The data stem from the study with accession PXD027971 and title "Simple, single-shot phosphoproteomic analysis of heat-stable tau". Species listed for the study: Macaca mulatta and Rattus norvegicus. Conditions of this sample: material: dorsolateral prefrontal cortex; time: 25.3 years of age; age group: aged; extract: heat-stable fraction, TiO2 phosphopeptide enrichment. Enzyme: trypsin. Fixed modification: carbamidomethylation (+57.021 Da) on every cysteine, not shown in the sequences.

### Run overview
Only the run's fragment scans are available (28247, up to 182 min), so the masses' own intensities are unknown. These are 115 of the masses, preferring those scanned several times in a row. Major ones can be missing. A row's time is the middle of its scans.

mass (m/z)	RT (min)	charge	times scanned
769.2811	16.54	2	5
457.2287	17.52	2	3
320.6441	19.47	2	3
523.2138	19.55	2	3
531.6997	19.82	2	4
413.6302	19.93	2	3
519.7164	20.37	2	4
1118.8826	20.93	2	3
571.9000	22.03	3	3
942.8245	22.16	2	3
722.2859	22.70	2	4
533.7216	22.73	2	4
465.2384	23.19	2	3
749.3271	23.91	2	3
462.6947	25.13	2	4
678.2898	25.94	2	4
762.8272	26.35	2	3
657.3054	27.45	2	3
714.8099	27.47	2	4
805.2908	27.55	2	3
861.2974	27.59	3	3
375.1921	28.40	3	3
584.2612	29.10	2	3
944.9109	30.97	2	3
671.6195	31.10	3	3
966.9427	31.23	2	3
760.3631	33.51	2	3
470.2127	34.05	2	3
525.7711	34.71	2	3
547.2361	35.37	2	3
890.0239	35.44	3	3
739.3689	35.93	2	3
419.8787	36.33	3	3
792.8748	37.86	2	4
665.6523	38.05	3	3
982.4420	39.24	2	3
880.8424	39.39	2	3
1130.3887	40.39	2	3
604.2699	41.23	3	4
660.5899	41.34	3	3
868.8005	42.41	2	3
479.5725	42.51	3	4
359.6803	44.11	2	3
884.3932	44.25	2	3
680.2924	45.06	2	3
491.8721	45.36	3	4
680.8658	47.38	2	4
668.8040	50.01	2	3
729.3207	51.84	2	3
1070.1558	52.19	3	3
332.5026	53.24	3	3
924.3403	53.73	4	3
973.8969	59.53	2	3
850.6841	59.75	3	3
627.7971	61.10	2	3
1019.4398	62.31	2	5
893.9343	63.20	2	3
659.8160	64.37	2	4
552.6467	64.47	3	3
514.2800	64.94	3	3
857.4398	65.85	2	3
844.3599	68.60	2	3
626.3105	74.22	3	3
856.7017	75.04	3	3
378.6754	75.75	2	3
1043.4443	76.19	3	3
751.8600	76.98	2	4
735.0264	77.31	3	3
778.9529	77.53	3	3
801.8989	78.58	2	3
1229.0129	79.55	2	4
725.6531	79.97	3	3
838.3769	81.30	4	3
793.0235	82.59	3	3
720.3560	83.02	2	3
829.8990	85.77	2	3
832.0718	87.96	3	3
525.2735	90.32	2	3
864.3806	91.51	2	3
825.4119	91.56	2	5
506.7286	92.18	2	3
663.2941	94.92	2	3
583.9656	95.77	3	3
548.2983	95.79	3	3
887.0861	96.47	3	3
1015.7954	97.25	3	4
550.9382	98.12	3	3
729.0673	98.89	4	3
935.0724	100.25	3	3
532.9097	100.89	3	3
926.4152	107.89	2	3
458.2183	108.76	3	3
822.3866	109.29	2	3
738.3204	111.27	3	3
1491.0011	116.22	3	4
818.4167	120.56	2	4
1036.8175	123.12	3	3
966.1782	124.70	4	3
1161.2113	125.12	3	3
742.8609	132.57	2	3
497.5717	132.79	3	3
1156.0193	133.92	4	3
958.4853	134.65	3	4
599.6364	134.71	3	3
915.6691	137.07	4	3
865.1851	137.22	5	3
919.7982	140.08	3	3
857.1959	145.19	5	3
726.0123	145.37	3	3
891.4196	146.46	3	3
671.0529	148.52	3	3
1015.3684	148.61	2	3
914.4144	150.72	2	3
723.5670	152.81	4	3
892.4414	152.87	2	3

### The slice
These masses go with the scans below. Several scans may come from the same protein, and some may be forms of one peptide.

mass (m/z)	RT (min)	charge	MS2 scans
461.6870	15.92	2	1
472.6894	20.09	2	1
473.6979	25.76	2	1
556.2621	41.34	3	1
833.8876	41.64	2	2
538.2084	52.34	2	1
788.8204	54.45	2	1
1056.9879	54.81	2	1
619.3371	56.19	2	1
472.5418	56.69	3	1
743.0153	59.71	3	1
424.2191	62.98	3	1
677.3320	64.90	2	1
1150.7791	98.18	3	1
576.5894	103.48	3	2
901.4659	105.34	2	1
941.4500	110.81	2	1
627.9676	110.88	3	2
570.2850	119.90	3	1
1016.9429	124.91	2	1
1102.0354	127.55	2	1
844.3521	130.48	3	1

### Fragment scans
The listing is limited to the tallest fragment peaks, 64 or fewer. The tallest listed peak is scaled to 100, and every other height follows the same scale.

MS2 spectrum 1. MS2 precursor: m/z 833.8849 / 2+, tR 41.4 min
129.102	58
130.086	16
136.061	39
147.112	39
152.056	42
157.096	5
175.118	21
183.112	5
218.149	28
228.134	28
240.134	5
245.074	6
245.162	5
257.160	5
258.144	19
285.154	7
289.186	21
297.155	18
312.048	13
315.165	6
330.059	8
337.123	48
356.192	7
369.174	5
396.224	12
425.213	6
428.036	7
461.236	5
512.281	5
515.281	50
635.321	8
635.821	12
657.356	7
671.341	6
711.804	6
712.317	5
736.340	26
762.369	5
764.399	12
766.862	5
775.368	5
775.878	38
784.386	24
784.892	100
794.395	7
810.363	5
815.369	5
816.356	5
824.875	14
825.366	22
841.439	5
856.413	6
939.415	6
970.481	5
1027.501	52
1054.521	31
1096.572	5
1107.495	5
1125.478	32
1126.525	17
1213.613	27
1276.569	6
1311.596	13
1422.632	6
Interpreted peaks:
147.112: y(1) +K
218.149: y(2) +A
289.186: y(3) +A
515.281: y(5) +PE
939.415: y(8) +KES[Phospho]
1125.478: y(10) +GE
228.134: b(3) +AGV
356.192: b(4) +Q
129.102: y(1)-H2O
130.086: y(1)-NH3
841.439: y(8)-H3PO4
970.481: y(9)-H3PO4
1027.501: y(10)-H3PO4
1213.613: y(12)-H3PO4
711.804: y(13)-NH3++
425.213: b(5)-H2O
1054.521: b(11)-H3PO4
784.892: precursor-H3PO4++
824.875: precursor-H2O++
825.366: precursor-NH3++
157.096: int(GV)
240.134: int(EK-H2O)
258.144: int(EK)
285.154: int(GVQ)
297.155: int(VQS-H2O)
315.165: int(VQS)
369.174: int(PEAA)
Peptide: AGVQSVGEKES[Phospho]PEAAK
Probability correct: 0.99
From: E3 ligase CCCH-type zinc finger domain-containing protein (EGK_13101, G7NPH6)

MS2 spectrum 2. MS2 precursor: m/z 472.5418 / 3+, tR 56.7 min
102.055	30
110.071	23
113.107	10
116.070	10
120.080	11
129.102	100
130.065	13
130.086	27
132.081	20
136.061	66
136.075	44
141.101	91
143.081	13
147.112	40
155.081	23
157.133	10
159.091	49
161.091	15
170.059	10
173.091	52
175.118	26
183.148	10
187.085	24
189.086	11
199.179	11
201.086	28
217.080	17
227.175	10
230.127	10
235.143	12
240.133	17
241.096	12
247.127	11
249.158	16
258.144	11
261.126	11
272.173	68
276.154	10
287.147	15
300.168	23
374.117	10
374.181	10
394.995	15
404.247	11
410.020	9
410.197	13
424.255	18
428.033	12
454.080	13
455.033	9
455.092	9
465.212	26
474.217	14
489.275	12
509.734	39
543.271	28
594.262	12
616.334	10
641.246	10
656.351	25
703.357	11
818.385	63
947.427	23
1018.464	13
Interpreted peaks:
147.112: y(1) +K
276.154: y(2) +E
404.247: y(3) +K
300.168: b(2) +LW
129.102: y(1)-H2O
130.086: y(1)-NH3
258.144: y(2)-H2O
616.334: y(5)-H3PO4
703.357: y(6)-H3PO4
818.385: y(7)-H3PO4
947.427: y(8)-H3PO4
474.217: y(8)-H3PO4++
1018.464: y(9)-H3PO4
509.734: y(9)-H3PO4++
272.173: a(2)
102.055: immonium E
159.091: immonium W
Peptide: LWAEDST[Phospho]EKEK
Probability correct: 0.50
Other candidates: LWAEDS[Phospho]TEKEK (0.45)
From: Protein phosphatase 1 regulatory subunit (PPP1R12A, I0FRY0)

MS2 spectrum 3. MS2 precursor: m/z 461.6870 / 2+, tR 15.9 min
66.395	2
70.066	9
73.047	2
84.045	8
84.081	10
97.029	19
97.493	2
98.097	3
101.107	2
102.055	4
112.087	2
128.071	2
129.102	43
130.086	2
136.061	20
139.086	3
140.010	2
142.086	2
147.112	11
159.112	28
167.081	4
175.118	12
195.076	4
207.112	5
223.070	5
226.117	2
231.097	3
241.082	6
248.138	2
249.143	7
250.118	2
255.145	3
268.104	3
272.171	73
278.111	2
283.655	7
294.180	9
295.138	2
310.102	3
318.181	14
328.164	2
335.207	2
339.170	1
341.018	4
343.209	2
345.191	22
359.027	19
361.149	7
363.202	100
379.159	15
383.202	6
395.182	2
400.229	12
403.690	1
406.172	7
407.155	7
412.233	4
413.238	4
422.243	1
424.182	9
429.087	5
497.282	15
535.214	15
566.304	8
Interpreted peaks:
175.118: y(1) +R
272.171: y(2) +P
400.229: y(3) +Q
497.282: y(4) +P
249.143: y(4)++
255.145: y(2)-NH3
383.202: y(3)-NH3
566.304: y(5)-H3PO4
283.655: y(5)-H3PO4++
241.082: b(2)-H2O
102.055: a(1)
231.097: a(2)
70.066: immonium P
84.045: immonium E-H2O
112.087: immonium R-NH3
Peptide: EES[Phospho]PQPR
Probability correct: 0.90
From: Protein CUSTOS (C11H12orf43, A0A1D5QUH0)

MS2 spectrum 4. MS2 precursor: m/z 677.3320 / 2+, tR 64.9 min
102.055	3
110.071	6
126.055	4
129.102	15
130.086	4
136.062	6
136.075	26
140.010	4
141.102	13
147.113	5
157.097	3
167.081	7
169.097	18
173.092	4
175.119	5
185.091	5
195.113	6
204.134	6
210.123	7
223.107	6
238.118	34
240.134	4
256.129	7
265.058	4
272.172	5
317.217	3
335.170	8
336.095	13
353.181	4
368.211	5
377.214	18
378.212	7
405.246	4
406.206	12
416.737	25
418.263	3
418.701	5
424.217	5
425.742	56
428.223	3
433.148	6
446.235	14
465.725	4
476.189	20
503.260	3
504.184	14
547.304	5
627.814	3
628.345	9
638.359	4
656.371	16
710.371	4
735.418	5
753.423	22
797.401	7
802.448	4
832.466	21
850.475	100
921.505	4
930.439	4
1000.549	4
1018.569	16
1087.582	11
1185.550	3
Interpreted peaks:
175.119: y(1) +R
446.235: y(4) +PSS
656.371: y(6) +PL
753.423: y(7) +P
377.214: y(7)++
850.475: y(8) +P
425.742: y(8)++
921.505: y(9) +A
1018.569: y(10) +P
169.097: b(2) +AP
336.095: b(3) +S[Phospho]
433.148: b(4) +P
504.184: b(5) +A
428.223: y(4)-H2O
638.359: y(6)-H2O
735.418: y(7)-H2O
368.211: y(7)-H2O++
832.466: y(8)-H2O
416.737: y(8)-H2O++
1000.549: y(10)-H2O
1087.582: y(11)-H3PO4
238.118: b(3)-H3PO4
335.170: b(4)-H3PO4
406.206: b(5)-H3PO4
503.260: b(6)-H3PO4
141.102: a(2)
476.189: a(5)
628.345: precursor-H3PO4++
157.097: int(PS-CO)
167.081: int(PS-H2O)
185.091: int(PS)
195.113: int(PP)
265.058: int(PS[Phospho])
405.246: int(PPPL)
Peptide: APS[Phospho]PAPPPLPSSR
Probability correct: 0.99
From: BAR/IMD domain-containing adapter protein 2-like 2 (BAIAP2L2, F7HN25)

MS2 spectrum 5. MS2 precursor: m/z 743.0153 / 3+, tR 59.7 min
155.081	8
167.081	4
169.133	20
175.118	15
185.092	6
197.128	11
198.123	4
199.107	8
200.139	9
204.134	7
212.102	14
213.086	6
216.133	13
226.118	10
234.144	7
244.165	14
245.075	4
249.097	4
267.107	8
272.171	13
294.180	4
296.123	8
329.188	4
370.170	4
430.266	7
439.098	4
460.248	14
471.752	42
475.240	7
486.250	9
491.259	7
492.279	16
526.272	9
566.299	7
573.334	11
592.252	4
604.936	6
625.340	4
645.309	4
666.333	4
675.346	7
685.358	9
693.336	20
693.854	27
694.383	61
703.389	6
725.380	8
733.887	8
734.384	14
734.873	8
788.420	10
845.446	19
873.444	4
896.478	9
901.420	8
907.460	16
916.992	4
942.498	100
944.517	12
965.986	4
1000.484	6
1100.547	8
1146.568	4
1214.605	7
Interpreted peaks: no ion series assigned
Peptide: none found

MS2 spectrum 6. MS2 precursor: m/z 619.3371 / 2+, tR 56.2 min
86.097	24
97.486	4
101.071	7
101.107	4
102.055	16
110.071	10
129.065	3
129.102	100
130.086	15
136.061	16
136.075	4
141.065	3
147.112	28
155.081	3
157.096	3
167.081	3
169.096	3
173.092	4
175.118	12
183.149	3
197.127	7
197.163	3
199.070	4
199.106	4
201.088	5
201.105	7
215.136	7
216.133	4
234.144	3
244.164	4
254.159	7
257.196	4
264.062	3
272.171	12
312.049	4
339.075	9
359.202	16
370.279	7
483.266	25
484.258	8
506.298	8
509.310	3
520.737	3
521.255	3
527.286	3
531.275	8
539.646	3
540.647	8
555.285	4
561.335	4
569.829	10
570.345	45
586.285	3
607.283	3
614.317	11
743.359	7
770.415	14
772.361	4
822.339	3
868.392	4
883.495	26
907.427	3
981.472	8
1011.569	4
Interpreted peaks:
175.118: y(1) +R
359.202: y(3) +PS
868.392: y(8)
981.472: y(9) +L
555.285: y(10)++ +K
257.196: b(2) +KK
370.279: b(3) +L
527.286: y(5)-H3PO4
614.317: y(6)-H3PO4
770.415: y(8)-H3PO4
883.495: y(9)-H3PO4
506.298: y(10)-H3PO4++
101.107: a(1)
570.345: precursor-H3PO4++
86.097: immonium L/I
Peptide: KKLGVSVS[Phospho]PSR
Probability correct: 0.85
Other candidates: KKLGVS[Phospho]VSPSR (0.10)
From: E3 ligase CCCH-type zinc finger domain-containing protein (EGK_13101, G7NPH6)

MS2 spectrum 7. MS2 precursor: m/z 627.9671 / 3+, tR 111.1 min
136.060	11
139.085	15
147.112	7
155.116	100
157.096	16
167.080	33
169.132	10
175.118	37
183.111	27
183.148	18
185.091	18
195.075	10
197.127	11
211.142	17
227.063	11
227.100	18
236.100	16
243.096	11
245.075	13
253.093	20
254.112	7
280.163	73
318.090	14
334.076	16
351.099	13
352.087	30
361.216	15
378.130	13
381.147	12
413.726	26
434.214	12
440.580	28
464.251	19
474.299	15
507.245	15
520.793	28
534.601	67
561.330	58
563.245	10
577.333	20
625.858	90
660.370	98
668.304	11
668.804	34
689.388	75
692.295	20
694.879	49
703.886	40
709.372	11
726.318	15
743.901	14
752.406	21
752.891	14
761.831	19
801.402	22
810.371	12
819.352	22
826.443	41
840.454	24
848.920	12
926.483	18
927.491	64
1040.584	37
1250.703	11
Interpreted peaks:
175.118: y(1) +R
361.216: y(3) +SV
474.299: y(4) +I
561.330: y(5) +S
689.388: y(6) +Q
826.443: y(7) +H
413.726: y(7)++
927.491: y(8) +T
464.251: y(8)++
1040.584: y(9) +L
520.793: y(9)++
577.333: y(10)++ +L
1250.703: y(11) +P
625.858: y(11)++
801.402: y(14)++ +PSS[Phospho]
534.601: y(14)+++
660.370: y(12)-H3PO4++
703.886: y(13)-H3PO4++
752.406: y(14)-H3PO4++
183.111: b(2)-H3PO4
280.163: b(3)-H3PO4
253.093: a(2)
157.096: int(PS-CO)
167.080: int(PS-H2O)
183.148: int(LP-CO)
185.091: int(PS)
211.142: int(LP)
334.076: int(PSS[Phospho]-H2O)
352.087: int(PSS[Phospho])
Peptide: S[Phospho]LPSS[Phospho]PLLTHQSISVR
Probability correct: 0.98
From: Tetratricopeptide repeat, ankyrin repeat and coiled-coil containing 2 (TANC2, F6Z3C1)

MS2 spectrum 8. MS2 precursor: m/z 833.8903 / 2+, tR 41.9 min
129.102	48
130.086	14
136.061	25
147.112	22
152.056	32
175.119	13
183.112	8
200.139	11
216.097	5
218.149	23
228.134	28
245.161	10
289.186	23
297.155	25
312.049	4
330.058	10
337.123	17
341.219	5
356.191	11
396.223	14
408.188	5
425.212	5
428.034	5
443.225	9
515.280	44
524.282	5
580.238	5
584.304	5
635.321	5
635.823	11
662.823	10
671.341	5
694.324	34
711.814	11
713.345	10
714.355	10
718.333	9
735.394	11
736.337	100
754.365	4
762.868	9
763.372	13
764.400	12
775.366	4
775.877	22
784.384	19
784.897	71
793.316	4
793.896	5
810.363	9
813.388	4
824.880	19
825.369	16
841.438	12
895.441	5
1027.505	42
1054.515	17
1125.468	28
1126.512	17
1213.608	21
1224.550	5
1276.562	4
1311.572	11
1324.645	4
The same precursor as scan 1. Shared peaks include that scan's b(3), b(4), y(1), y(2), y(3), y(5) and y(10).
Interpreted peaks:
147.112: y(1) +K
218.149: y(2) +A
289.186: y(3) +A
515.280: y(5) +PE
1125.468: y(10)
1224.550: y(11) +V
1311.572: y(12) +S
228.134: b(3) +AGV
356.191: b(4) +Q
443.225: b(5) +S
129.102: y(1)-H2O
130.086: y(1)-NH3
584.304: y(6)-H3PO4
713.345: y(7)-H3PO4
793.316: y(7)-H2O
841.438: y(8)-H3PO4
1027.505: y(10)-H3PO4
1213.608: y(12)-H3PO4
671.341: y(13)-H3PO4++
711.814: y(13)-NH3++
425.212: b(5)-H2O
524.282: b(6)-H2O
1054.515: b(11)-H3PO4
200.139: a(3)
784.897: precursor-H3PO4++
824.880: precursor-H2O++
825.369: precursor-NH3++
216.097: int(QS)
Peptide: AGVQSVGEKES[Phospho]PEAAK
Probability correct: 0.99
From: E3 ligase CCCH-type zinc finger domain-containing protein (EGK_13101, G7NPH6)

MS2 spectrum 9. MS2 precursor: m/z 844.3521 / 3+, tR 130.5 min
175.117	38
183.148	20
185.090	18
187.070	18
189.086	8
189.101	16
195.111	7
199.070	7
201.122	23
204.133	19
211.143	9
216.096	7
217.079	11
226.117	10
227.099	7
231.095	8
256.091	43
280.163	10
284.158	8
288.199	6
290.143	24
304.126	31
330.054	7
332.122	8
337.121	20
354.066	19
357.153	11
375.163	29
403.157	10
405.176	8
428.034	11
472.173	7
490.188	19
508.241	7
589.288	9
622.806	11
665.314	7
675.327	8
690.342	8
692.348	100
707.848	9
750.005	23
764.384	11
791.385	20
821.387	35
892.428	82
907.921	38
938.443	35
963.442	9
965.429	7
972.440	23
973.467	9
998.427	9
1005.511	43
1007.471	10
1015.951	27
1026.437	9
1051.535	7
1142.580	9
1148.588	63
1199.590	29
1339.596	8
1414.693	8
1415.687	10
Interpreted peaks:
175.117: y(1) +R
288.199: y(2) +L
692.348: y(5) +PCF
821.387: y(6) +E
892.428: y(7) +A
1005.511: y(8) +L
1199.590: y(10) +GH
707.848: y(12)++ +SQ
764.384: y(13)++ +L
907.921: y(16)++ +GDD
972.440: y(17)++ +E
1015.951: y(18)++ +S
187.070: b(2) +AD
354.066: b(3) +S[Phospho]
675.327: y(5)-NH3
963.442: y(17)-H2O++
256.091: b(3)-H3PO4
403.157: b(4)-H3PO4
490.188: b(5)-H3PO4
189.086: int(SE-CO)
199.070: int(SE-H2O)
201.122: int(LS)
216.096: int(SQ)
217.079: int(SE)
227.099: int(EP)
Peptide: ADS[Phospho]FSEGDDLSQGHLAEPCFLR
Probability correct: 0.90
From: Brain enriched guanylate kinase associated (BEGAIN, A0A5F8A5D5)

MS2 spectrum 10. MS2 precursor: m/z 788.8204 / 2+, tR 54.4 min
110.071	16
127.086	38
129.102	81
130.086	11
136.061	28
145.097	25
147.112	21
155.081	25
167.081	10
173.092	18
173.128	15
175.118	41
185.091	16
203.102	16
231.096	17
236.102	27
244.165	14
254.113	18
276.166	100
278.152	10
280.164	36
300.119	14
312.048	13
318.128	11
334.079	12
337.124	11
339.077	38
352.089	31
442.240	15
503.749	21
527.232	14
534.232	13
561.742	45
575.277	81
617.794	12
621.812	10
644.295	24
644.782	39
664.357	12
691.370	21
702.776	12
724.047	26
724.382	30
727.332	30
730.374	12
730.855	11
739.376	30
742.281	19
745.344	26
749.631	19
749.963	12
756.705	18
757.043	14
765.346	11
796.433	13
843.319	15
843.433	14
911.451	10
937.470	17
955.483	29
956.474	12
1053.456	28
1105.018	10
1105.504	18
Interpreted peaks:
175.118: y(1) +R
276.166: y(2) +T
575.277: y(5) +PSD
742.281: y(6) +S[Phospho]
843.319: y(7) +T
1053.456: y(9) +PL
527.232: y(9)++
702.776: y(12)++ +PSS[Phospho]
173.092: b(2) +TA
644.295: y(6)-H3PO4
745.344: y(7)-H3PO4
955.483: y(9)-H3PO4
561.742: y(10)-H3PO4++
155.081: b(2)-H2O
145.097: a(2)
300.119: int(PSD)
334.079: int(PSS[Phospho]-H2O)
352.089: int(PSS[Phospho])
Peptide: TAPSS[Phospho]PLTS[Phospho]PSDTR
Probability correct: 0.95
From: SMP-LTD domain-containing protein (EGK_08878, G7NJ94)

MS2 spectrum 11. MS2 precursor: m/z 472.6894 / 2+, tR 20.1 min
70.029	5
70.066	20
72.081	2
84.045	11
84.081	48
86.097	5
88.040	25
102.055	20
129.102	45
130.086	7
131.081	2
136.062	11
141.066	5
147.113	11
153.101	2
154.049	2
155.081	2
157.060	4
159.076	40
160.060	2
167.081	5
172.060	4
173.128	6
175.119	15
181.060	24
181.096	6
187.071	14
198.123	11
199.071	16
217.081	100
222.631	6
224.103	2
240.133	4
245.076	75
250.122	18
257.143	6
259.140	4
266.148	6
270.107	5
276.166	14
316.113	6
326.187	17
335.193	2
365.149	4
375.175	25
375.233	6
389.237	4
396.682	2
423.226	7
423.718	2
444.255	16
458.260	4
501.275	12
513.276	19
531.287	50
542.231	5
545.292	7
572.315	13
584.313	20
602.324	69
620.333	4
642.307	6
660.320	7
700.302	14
Interpreted peaks:
175.119: y(1) +R
276.166: y(2) +T
375.233: y(3) +V
542.231: y(4) +S[Phospho]
700.302: y(6) +AS
245.076: b(2) +DE
316.113: b(3) +A
259.140: y(2)-NH3
444.255: y(4)-H3PO4
222.631: y(4)-H3PO4++
531.287: y(5)-H3PO4
266.148: y(5)-H3PO4++
602.324: y(6)-H3PO4
88.040: a(1)
217.081: a(2)
131.081: int(AS-CO)
141.066: int(AS-H2O)
159.076: int(AS)
72.081: immonium V
84.045: immonium E-H2O
102.055: immonium E
Peptide: DEASS[Phospho]VTR
Probability correct: 0.99
From: E3 ligase CCCH-type zinc finger domain-containing protein (EGK_13101, G7NPH6)

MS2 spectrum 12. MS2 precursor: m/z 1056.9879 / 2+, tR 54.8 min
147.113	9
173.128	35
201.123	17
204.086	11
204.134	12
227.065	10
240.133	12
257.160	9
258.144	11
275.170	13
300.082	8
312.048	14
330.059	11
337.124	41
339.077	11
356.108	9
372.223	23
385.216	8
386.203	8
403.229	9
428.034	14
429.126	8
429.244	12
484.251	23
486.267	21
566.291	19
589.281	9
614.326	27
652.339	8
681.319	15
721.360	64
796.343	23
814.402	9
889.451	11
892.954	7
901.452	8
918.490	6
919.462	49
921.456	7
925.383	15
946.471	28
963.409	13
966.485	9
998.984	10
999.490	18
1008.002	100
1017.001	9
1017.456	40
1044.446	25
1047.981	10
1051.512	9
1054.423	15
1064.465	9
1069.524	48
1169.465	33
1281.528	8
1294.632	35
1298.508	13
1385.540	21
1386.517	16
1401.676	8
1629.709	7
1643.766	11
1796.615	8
Interpreted peaks:
147.113: y(1) +K
204.134: y(2) +G
275.170: y(3) +A
372.223: y(4) +P
429.244: y(5) +G
486.267: y(6) +G
614.326: y(8) +GA
814.402: y(10) +AE
1069.524: y(13) +PGT
1294.632: y(15) +PQ
1629.709: y(18) +PAS[Phospho]
484.251: b(4)
652.339: b(6) +PA
1044.446: b(9) +S[Phospho]PQ
257.160: y(3)-H2O
258.144: y(3)-NH3
1051.512: y(13)-H2O
892.954: y(20)-H3PO4++
721.360: b(7)-H3PO4
946.471: b(9)-H3PO4
1401.676: b(14)-H3PO4
1643.766: b(18)-H3PO4
1008.002: precursor-H3PO4++
1047.981: precursor-H2O++
Peptide: [Acetyl]-STPRPAS[Phospho]PQPGTAEGAGGPAGK
Probability correct: 0.99
From: LBH domain containing 2 (LBHD2, A0A1D5QZI1)

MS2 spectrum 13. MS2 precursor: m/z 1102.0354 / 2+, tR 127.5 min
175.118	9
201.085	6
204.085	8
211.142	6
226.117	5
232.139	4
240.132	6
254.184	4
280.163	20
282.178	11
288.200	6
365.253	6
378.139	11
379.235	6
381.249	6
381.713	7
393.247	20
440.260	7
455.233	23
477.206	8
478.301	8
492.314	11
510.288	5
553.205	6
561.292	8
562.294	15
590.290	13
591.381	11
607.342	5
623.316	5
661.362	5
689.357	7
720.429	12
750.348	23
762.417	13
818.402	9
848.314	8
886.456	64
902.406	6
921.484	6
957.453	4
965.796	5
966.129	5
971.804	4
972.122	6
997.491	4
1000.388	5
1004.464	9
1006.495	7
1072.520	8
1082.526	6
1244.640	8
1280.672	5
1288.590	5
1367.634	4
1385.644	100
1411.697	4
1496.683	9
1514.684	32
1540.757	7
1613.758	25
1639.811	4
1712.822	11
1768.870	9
Interpreted peaks:
175.118: y(1) +R
288.200: y(2) +L
561.292: y(5) +SGE
886.456: y(8) +PVE
1072.520: y(10) +AD
1288.590: y(12) +SE
1385.644: y(13) +P
1514.684: y(14) +E
1613.758: y(15) +V
1712.822: y(16) +V
211.142: b(2) +LP
378.139: b(3) +S[Phospho]
590.290: b(5) +IV
689.357: b(6) +V
818.402: b(7) +E
1367.634: y(13)-H2O
1496.683: y(14)-H2O
280.163: b(3)-H3PO4
393.247: b(4)-H3PO4
492.314: b(5)-H3PO4
591.381: b(6)-H3PO4
720.429: b(7)-H3PO4
562.294: a(5)
661.362: a(6)
201.085: int(EA)
477.206: int(PS[Phospho]IV)
Peptide: LPS[Phospho]IVVEPSEADPVESGELR
Probability correct: 0.99
From: LBH domain containing 2 (LBHD2, A0A1D5QZI1)

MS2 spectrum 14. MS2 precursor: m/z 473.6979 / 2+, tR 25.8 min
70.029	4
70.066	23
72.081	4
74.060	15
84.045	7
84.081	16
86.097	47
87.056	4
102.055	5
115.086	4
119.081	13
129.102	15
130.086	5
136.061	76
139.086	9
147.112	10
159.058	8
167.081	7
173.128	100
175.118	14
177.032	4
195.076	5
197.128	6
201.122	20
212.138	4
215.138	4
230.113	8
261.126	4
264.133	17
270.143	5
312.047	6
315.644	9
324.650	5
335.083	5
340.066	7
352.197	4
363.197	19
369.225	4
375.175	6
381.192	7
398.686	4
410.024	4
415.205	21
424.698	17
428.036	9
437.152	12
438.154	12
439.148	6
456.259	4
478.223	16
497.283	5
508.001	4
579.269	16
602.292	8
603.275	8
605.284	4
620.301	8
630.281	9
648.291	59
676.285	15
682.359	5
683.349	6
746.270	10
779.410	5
Interpreted peaks:
175.118: y(1) +R
363.197: y(3) +TS
478.223: y(4) +D
579.269: y(5) +T
746.270: y(6) +S[Phospho]
201.122: b(2) +SL
648.291: y(6)-H3PO4
324.650: y(6)-H3PO4++
381.192: y(7)-H3PO4++
270.143: b(3)-H3PO4
173.128: a(2)
74.060: immonium T
86.097: immonium L/I
Peptide: SLS[Phospho]TDTSR
Probability correct: 0.99
From: SMP-LTD domain-containing protein (EGK_08878, G7NJ94)

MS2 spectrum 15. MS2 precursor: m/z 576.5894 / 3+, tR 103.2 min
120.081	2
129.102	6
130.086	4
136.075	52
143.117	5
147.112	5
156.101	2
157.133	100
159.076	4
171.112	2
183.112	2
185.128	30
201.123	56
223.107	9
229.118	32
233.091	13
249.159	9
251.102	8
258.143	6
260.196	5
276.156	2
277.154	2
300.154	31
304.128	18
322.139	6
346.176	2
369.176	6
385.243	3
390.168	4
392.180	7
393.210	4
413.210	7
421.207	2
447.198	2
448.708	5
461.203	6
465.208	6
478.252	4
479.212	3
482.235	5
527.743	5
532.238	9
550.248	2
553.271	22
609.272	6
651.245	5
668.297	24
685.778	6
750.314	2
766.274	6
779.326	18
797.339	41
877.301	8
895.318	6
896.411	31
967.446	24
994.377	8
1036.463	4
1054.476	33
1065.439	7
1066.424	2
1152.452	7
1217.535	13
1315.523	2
Interpreted peaks:
147.112: y(1) +K
276.156: y(2) +E
413.210: y(3) +H
651.245: y(5) +AS[Phospho]
766.274: y(6) +D
895.318: y(7) +E
994.377: y(8) +V
1065.439: y(9) +A
1152.452: y(10) +S
185.128: b(2) +AL
300.154: b(3) +D
1315.523: b(12)
129.102: y(1)-H2O
130.086: y(1)-NH3
258.143: y(2)-H2O
482.235: y(4)-H3PO4
553.271: y(5)-H3PO4
668.297: y(6)-H3PO4
797.339: y(7)-H3PO4
877.301: y(7)-H2O
896.411: y(8)-H3PO4
448.708: y(8)-H3PO4++
967.446: y(9)-H3PO4
1054.476: y(10)-H3PO4
527.743: y(10)-H3PO4++
1217.535: y(11)-H3PO4
609.272: y(11)-H3PO4++
157.133: a(2)
143.117: int(AV-CO)
159.076: int(SA)
171.112: int(AV)
201.123: int(LD-CO)
223.107: int(YS-CO)
229.118: int(LD)
233.091: int(YS-H2O)
249.159: int(IY-CO)
251.102: int(YS)
277.154: int(IY)
304.128: int(YSA-H2O)
322.139: int(YSA)
392.180: int(DIY)
421.207: int(YSAV)
479.212: int(DIYS)
136.075: immonium Y
Peptide: ALDIYSAVEDAS[Phospho]HEK
Probability correct: 0.99
From: Cocaine- and amphetamine-regulated transcript protein (EGK_16566, A0A8J8XAQ1)

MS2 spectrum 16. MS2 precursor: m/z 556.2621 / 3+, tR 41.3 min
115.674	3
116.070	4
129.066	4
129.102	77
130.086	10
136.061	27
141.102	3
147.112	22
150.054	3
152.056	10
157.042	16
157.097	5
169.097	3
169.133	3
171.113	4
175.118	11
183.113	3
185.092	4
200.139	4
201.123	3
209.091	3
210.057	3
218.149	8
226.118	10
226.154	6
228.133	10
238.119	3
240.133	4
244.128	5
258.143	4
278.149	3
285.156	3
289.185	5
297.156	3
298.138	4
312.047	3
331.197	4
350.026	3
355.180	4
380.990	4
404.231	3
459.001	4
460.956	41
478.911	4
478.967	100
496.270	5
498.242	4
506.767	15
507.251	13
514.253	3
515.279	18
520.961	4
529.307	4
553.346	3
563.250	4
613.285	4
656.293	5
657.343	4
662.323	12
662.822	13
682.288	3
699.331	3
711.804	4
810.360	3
Same neutral mass as scan 8, at another charge. The peaks in common include that scan's b(3), y(1), y(2), y(3) and y(5).
Interpreted peaks:
147.112: y(1) +K
218.149: y(2) +A
289.185: y(3) +A
515.279: y(5) +PE
258.143: y(5)++
563.250: y(10)++
656.293: y(12)++ +SV
129.066: b(2) +AG
228.133: b(3) +V
129.102: y(1)-H2O
130.086: y(1)-NH3
201.123: y(2)-NH3
514.253: y(10)-H3PO4++
711.804: y(13)-NH3++
200.139: a(3)
Peptide: AGVQSVGEKES[Phospho]PEAAK
Probability correct: 0.99
From: E3 ligase CCCH-type zinc finger domain-containing protein (EGK_13101, G7NPH6)

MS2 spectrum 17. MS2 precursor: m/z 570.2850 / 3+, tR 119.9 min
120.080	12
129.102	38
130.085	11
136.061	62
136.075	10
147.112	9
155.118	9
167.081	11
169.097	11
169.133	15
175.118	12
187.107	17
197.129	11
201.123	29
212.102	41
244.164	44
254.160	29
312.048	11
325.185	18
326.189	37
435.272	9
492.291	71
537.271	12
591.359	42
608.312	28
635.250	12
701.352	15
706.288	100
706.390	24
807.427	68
Interpreted peaks:
175.118: y(1) +R
435.272: y(3) +FL
492.291: y(4) +G
591.359: y(5) +V
706.390: y(6) +D
807.427: y(7) +T
254.160: b(2) +RP
635.250: b(5) +S[Phospho]VD
706.288: b(6) +A
537.271: b(5)-H3PO4
608.312: b(6)-H3PO4
169.097: int(AP)
169.133: int(PV-CO)
197.129: int(PV)
201.123: int(VT)
120.080: immonium F
Peptide: RPS[Phospho]VDAPVTDVGFLR
Probability correct: 0.99
From: Brain enriched guanylate kinase associated (BEGAIN, A0A5F8A5D5)

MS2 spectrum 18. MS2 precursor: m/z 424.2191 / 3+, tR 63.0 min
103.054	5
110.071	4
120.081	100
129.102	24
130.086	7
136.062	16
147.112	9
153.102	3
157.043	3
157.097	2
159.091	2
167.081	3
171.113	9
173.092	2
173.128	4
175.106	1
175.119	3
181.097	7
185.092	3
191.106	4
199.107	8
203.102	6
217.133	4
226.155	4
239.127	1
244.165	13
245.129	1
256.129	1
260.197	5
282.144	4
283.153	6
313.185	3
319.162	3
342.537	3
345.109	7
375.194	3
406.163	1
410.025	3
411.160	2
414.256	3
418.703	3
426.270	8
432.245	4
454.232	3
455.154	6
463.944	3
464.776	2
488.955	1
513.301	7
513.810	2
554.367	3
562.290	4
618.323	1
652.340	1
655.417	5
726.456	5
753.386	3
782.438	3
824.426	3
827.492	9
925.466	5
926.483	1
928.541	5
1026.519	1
Interpreted peaks:
147.112: y(1) +K
244.165: y(2) +P
411.160: y(3) +S[Phospho]
652.340: y(5) +KI
753.386: y(6) +T
824.426: y(7) +A
925.466: y(8) +T
1026.519: y(9) +T
562.290: y(10)++ +P
375.194: y(10)+++
245.129: b(2) +FP
129.102: y(1)-H2O
130.086: y(1)-NH3
226.155: y(2)-H2O
313.185: y(3)-H3PO4
157.097: y(3)-H3PO4++
426.270: y(4)-H3PO4
554.367: y(5)-H3PO4
655.417: y(6)-H3PO4
726.456: y(7)-H3PO4
827.492: y(8)-H3PO4
414.256: y(8)-H3PO4++
454.232: y(8)-H2O++
928.541: y(9)-H3PO4
464.776: y(9)-H3PO4++
513.301: y(10)-H3PO4++
217.133: a(2)
171.113: int(PT-CO)
173.092: int(TA)
175.106: int(TT-CO)
181.097: int(PT-H2O)
185.092: int(TT-H2O)
199.107: int(PT)
203.102: int(TT)
120.081: immonium F
Peptide: FPTTATKIS[Phospho]PK
Probability correct: 0.99
From: Protein phosphatase 1 regulatory subunit (PPP1R12A, I0FRY0)

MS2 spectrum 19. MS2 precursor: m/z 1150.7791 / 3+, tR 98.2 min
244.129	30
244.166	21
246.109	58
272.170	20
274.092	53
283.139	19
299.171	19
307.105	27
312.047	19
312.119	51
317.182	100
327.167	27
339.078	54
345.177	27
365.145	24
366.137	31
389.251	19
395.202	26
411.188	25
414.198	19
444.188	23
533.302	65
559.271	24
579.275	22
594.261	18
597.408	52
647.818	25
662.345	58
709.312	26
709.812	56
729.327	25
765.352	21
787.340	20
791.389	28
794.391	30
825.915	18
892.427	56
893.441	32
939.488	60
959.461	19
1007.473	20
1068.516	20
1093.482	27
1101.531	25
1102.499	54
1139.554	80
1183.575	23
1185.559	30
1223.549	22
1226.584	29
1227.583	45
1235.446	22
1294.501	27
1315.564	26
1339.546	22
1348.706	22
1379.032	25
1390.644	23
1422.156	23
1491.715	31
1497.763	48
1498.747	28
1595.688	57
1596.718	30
Interpreted peaks:
389.251: y(3) +NKK
533.302: y(5) +GS
662.345: y(6) +E
791.389: y(7) +E
892.427: y(8) +T
1007.473: y(9) +D
246.109: b(3) +STG
345.177: b(4) +V
579.275: b(6) +SF
765.352: b(7) +W
1294.501: y(22)-H3PO4++
327.167: b(4)-H2O
414.198: b(5)-H2O
317.182: a(4)
244.129: int(GVS)
Peptide: STGVSFWTQDS[Phospho]DENEQEQQS[Phospho]DTEEGSNKK
Probability correct: 0.45
Other candidates: STGVSFWT[Phospho]QDSDENEQEQQS[Phospho]DTEEGSNKK (0.20); STGVSFWT[Phospho]QDS[Phospho]DENEQEQQSDTEEGSNKK (0.20)
From: Protein phosphatase 1 regulatory subunit (PPP1R12A, I0FRY0)

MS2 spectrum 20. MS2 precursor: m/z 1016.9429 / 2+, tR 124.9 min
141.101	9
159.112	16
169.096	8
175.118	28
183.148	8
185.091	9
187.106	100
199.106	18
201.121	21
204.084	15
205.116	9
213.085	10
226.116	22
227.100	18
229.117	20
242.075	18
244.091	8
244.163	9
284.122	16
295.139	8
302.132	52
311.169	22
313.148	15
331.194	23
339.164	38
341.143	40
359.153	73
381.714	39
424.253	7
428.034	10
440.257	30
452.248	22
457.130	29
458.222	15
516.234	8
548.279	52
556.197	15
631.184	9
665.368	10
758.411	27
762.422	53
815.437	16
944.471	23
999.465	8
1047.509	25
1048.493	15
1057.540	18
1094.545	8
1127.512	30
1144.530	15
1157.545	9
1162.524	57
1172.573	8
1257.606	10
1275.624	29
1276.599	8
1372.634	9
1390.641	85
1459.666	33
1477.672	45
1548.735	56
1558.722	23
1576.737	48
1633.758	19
Interpreted peaks:
457.130: y(4)
556.197: y(5) +V
229.117: b(2) +DL
548.279: b(4) +YR
758.411: b(6) +PL
1047.509: b(9) +SSD
1162.524: b(10) +D
1275.624: b(11) +L
1390.641: b(12) +D
1477.672: b(13) +S
1576.737: b(14) +V
1633.758: b(15) +G
187.106: y(2)-H3PO4
302.132: y(3)-H3PO4
359.153: y(4)-H3PO4
458.222: y(5)-H3PO4
1257.606: b(11)-H2O
1372.634: b(12)-H2O
1459.666: b(13)-H2O
1558.722: b(14)-H2O
201.121: a(2)
1548.735: a(14)
Peptide: DLYRPLSSDDLDSVGDS[Phospho]V
Probability correct: 0.99
From: Doublecortin like kinase 1 (DCLK1, F6YFH3)

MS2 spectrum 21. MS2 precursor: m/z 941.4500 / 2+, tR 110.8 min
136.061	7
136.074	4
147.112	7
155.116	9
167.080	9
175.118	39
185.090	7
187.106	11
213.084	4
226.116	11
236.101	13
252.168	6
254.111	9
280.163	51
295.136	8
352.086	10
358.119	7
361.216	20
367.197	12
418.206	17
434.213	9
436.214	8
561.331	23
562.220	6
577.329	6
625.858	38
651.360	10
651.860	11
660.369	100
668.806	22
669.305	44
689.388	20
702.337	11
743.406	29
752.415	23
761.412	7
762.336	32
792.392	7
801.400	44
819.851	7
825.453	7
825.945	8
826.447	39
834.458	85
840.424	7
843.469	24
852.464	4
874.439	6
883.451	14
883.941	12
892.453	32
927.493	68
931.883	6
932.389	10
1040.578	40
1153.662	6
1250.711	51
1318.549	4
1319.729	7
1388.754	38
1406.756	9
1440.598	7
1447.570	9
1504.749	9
The same neutral mass as scan 7, at another charge and at about the same time. Recurring here: that scan's y(6), y(7), y(8), y(9), y(10)++, y(11), y(11)++ and y(14)++.
Interpreted peaks:
175.118: y(1) +R
361.216: y(3) +SV
561.331: y(5) +SI
689.388: y(6) +Q
826.447: y(7) +H
927.493: y(8) +T
1040.578: y(9) +L
1153.662: y(10) +L
577.329: y(10)++
1250.711: y(11) +P
625.858: y(11)++
1504.749: y(13) +SS[Phospho]
801.400: y(14)++ +P
1319.729: y(12)-H3PO4
660.369: y(12)-H3PO4++
1406.756: y(13)-H3PO4
752.415: y(14)-H3PO4++
792.392: y(14)-H2O++
280.163: b(3)-H3PO4
367.197: b(4)-H3PO4
892.453: precursor-H3PO4++
167.080: int(PS-H2O)
185.090: int(PS)
187.106: int(SV)
352.086: int(PSS[Phospho])
562.220: int(PSS[Phospho]PL)
Peptide: S[Phospho]LPSS[Phospho]PLLTHQSISVR
Probability correct: 0.99
From: Tetratricopeptide repeat, ankyrin repeat and coiled-coil containing 2 (TANC2, F6Z3C1)

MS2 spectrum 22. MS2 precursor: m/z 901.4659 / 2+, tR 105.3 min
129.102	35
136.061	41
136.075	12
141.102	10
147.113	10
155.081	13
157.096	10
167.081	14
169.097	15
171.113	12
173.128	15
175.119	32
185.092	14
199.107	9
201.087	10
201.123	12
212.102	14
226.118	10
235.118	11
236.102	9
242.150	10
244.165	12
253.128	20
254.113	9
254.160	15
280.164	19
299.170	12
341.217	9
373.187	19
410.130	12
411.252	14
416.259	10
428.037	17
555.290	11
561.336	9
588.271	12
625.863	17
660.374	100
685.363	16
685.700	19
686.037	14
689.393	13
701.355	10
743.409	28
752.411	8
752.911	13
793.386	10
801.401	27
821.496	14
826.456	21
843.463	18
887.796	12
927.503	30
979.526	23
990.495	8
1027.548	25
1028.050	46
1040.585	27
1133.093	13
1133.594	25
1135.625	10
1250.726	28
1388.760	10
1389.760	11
Compared with scan 7, this peptide measures about 79.96 Da lighter. Shared peaks include that scan's y(5), y(6), y(7), y(8), y(9), y(11), y(11)++ and y(14)++.
Interpreted peaks:
175.119: y(1) +R
561.336: y(5)
689.393: y(6) +Q
826.456: y(7) +H
927.503: y(8) +T
1040.585: y(9) +L
1250.726: y(11) +PL
625.863: y(11)++
801.401: y(14)++ +PSS[Phospho]
201.123: b(2) +SL
660.374: y(12)-H3PO4++
752.411: y(14)-H3PO4++
280.164: b(3)-H2O
173.128: a(2)
752.911: y(14)-H3PO4++ M+1
Peptide: SLPSS[Phospho]PLLTHQSISVR
Probability correct: 0.95
From: Tetratricopeptide repeat, ankyrin repeat and coiled-coil containing 2 (TANC2, F6Z3C1)

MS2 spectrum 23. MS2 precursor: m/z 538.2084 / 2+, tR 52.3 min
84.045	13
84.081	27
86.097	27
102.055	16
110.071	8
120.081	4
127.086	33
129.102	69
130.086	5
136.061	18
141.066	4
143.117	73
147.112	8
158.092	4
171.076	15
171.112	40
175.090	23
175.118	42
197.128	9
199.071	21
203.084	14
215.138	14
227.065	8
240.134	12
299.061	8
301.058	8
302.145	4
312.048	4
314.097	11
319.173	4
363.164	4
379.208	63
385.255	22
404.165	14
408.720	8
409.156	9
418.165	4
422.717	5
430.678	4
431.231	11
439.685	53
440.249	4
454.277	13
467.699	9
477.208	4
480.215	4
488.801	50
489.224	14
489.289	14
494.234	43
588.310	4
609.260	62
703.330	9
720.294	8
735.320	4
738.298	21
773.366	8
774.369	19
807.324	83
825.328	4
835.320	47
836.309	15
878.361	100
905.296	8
Interpreted peaks:
175.118: y(1) +R
379.208: y(3) +GF
494.234: y(4) +D
609.260: y(5) +D
738.298: y(6) +E
905.296: y(7) +S[Phospho]
171.112: b(2) +VA
158.092: y(1)-NH3
477.208: y(4)-NH3
720.294: y(6)-H2O
807.324: y(7)-H3PO4
404.165: y(7)-H3PO4++
878.361: y(8)-H3PO4
439.685: y(8)-H3PO4++
240.134: b(3)-H3PO4
143.117: a(2)
84.045: immonium E-H2O
102.055: immonium E
120.081: immonium F
Peptide: VAS[Phospho]EDDGFR
Probability correct: 0.99
From: Protein CUSTOS (C11H12orf43, A0A1D5QUH0)

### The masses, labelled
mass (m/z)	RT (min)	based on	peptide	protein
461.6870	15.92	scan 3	EES[Phospho]PQPR	C11H12orf43
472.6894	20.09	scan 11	DEASS[Phospho]VTR	E3 ligase CCCH-type zinc finger domain-containing protein (G7NPH6)
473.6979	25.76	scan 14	SLS[Phospho]TDTSR	SMP-LTD domain-containing protein (G7NJ94)
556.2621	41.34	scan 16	AGVQSVGEKES[Phospho]PEAAK	E3 ligase CCCH-type zinc finger domain-containing protein (G7NPH6)
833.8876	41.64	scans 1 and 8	AGVQSVGEKES[Phospho]PEAAK	E3 ligase CCCH-type zinc finger domain-containing protein (G7NPH6)
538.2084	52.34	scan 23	VAS[Phospho]EDDGFR	C11H12orf43
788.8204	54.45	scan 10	TAPSS[Phospho]PLTS[Phospho]PSDTR	SMP-LTD domain-containing protein (G7NJ94)
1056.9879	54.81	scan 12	[Acetyl]-STPRPAS[Phospho]PQPGTAEGAGGPAGK	LBHD2
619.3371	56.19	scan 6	KKLGVSVS[Phospho]PSR (site uncertain)	E3 ligase CCCH-type zinc finger domain-containing protein (G7NPH6)
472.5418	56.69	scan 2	LWAEDST[Phospho]EKEK (site uncertain)	PPP1R12A
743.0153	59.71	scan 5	unassigned	-
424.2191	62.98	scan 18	FPTTATKIS[Phospho]PK	PPP1R12A
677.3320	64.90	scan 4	APS[Phospho]PAPPPLPSSR	BAIAP2L2
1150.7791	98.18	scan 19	STGVSFWTQDS[Phospho]DENEQEQQS[Phospho]DTEEGSNKK (site uncertain)	PPP1R12A
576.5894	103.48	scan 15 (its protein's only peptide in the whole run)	ALDIYSAVEDAS[Phospho]HEK	Cocaine- and amphetamine-regulated transcript protein (A0A8J8XAQ1) (rests on one peptide)
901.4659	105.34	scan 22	SLPSS[Phospho]PLLTHQSISVR	TANC2
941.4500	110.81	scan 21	S[Phospho]LPSS[Phospho]PLLTHQSISVR	TANC2
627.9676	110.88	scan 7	S[Phospho]LPSS[Phospho]PLLTHQSISVR	TANC2
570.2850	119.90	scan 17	RPS[Phospho]VDAPVTDVGFLR	BEGAIN
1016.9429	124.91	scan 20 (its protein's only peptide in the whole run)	DLYRPLSSDDLDSVGDS[Phospho]V	DCLK1 (rests on one peptide)
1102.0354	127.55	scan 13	LPS[Phospho]IVVEPSEADPVESGELR	LBHD2
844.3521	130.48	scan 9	ADS[Phospho]FSEGDDLSQGHLAEPCFLR	BEGAIN

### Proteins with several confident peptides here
- Scans 1, 6, 8, 11 and 16: 3 peptides of E3 ligase CCCH-type zinc finger domain-containing protein (EGK_13101, G7NPH6). These scans cover residues 113-120, 168-183 and 550-560 of its 976 residues.
- Scans 2, 18 and 19: 3 peptides of Protein phosphatase 1 regulatory subunit (PPP1R12A, I0FRY0). These scans cover residues 414-424, 613-623 and 851-879 of its 1029 residues.
- Scans 3 and 23: 2 peptides of Protein CUSTOS (C11H12orf43, A0A1D5QUH0). These scans cover residues 146-154 and 167-173 of its 298 residues.
- Scans 9 and 17: 2 peptides of Brain enriched guanylate kinase associated (BEGAIN, A0A5F8A5D5). These scans cover residues 458-472 and 687-708 of its 807 residues.
- Scans 10 and 14: 2 peptides of SMP-LTD domain-containing protein (EGK_08878, G7NJ94). These scans cover residues 220-227 and 262-275 of its 1135 residues.
- Scans 12 and 13: 2 peptides of LBH domain containing 2 (LBHD2, A0A1D5QZI1). These scans cover residues 2-23 and 39-58 of its 108 residues.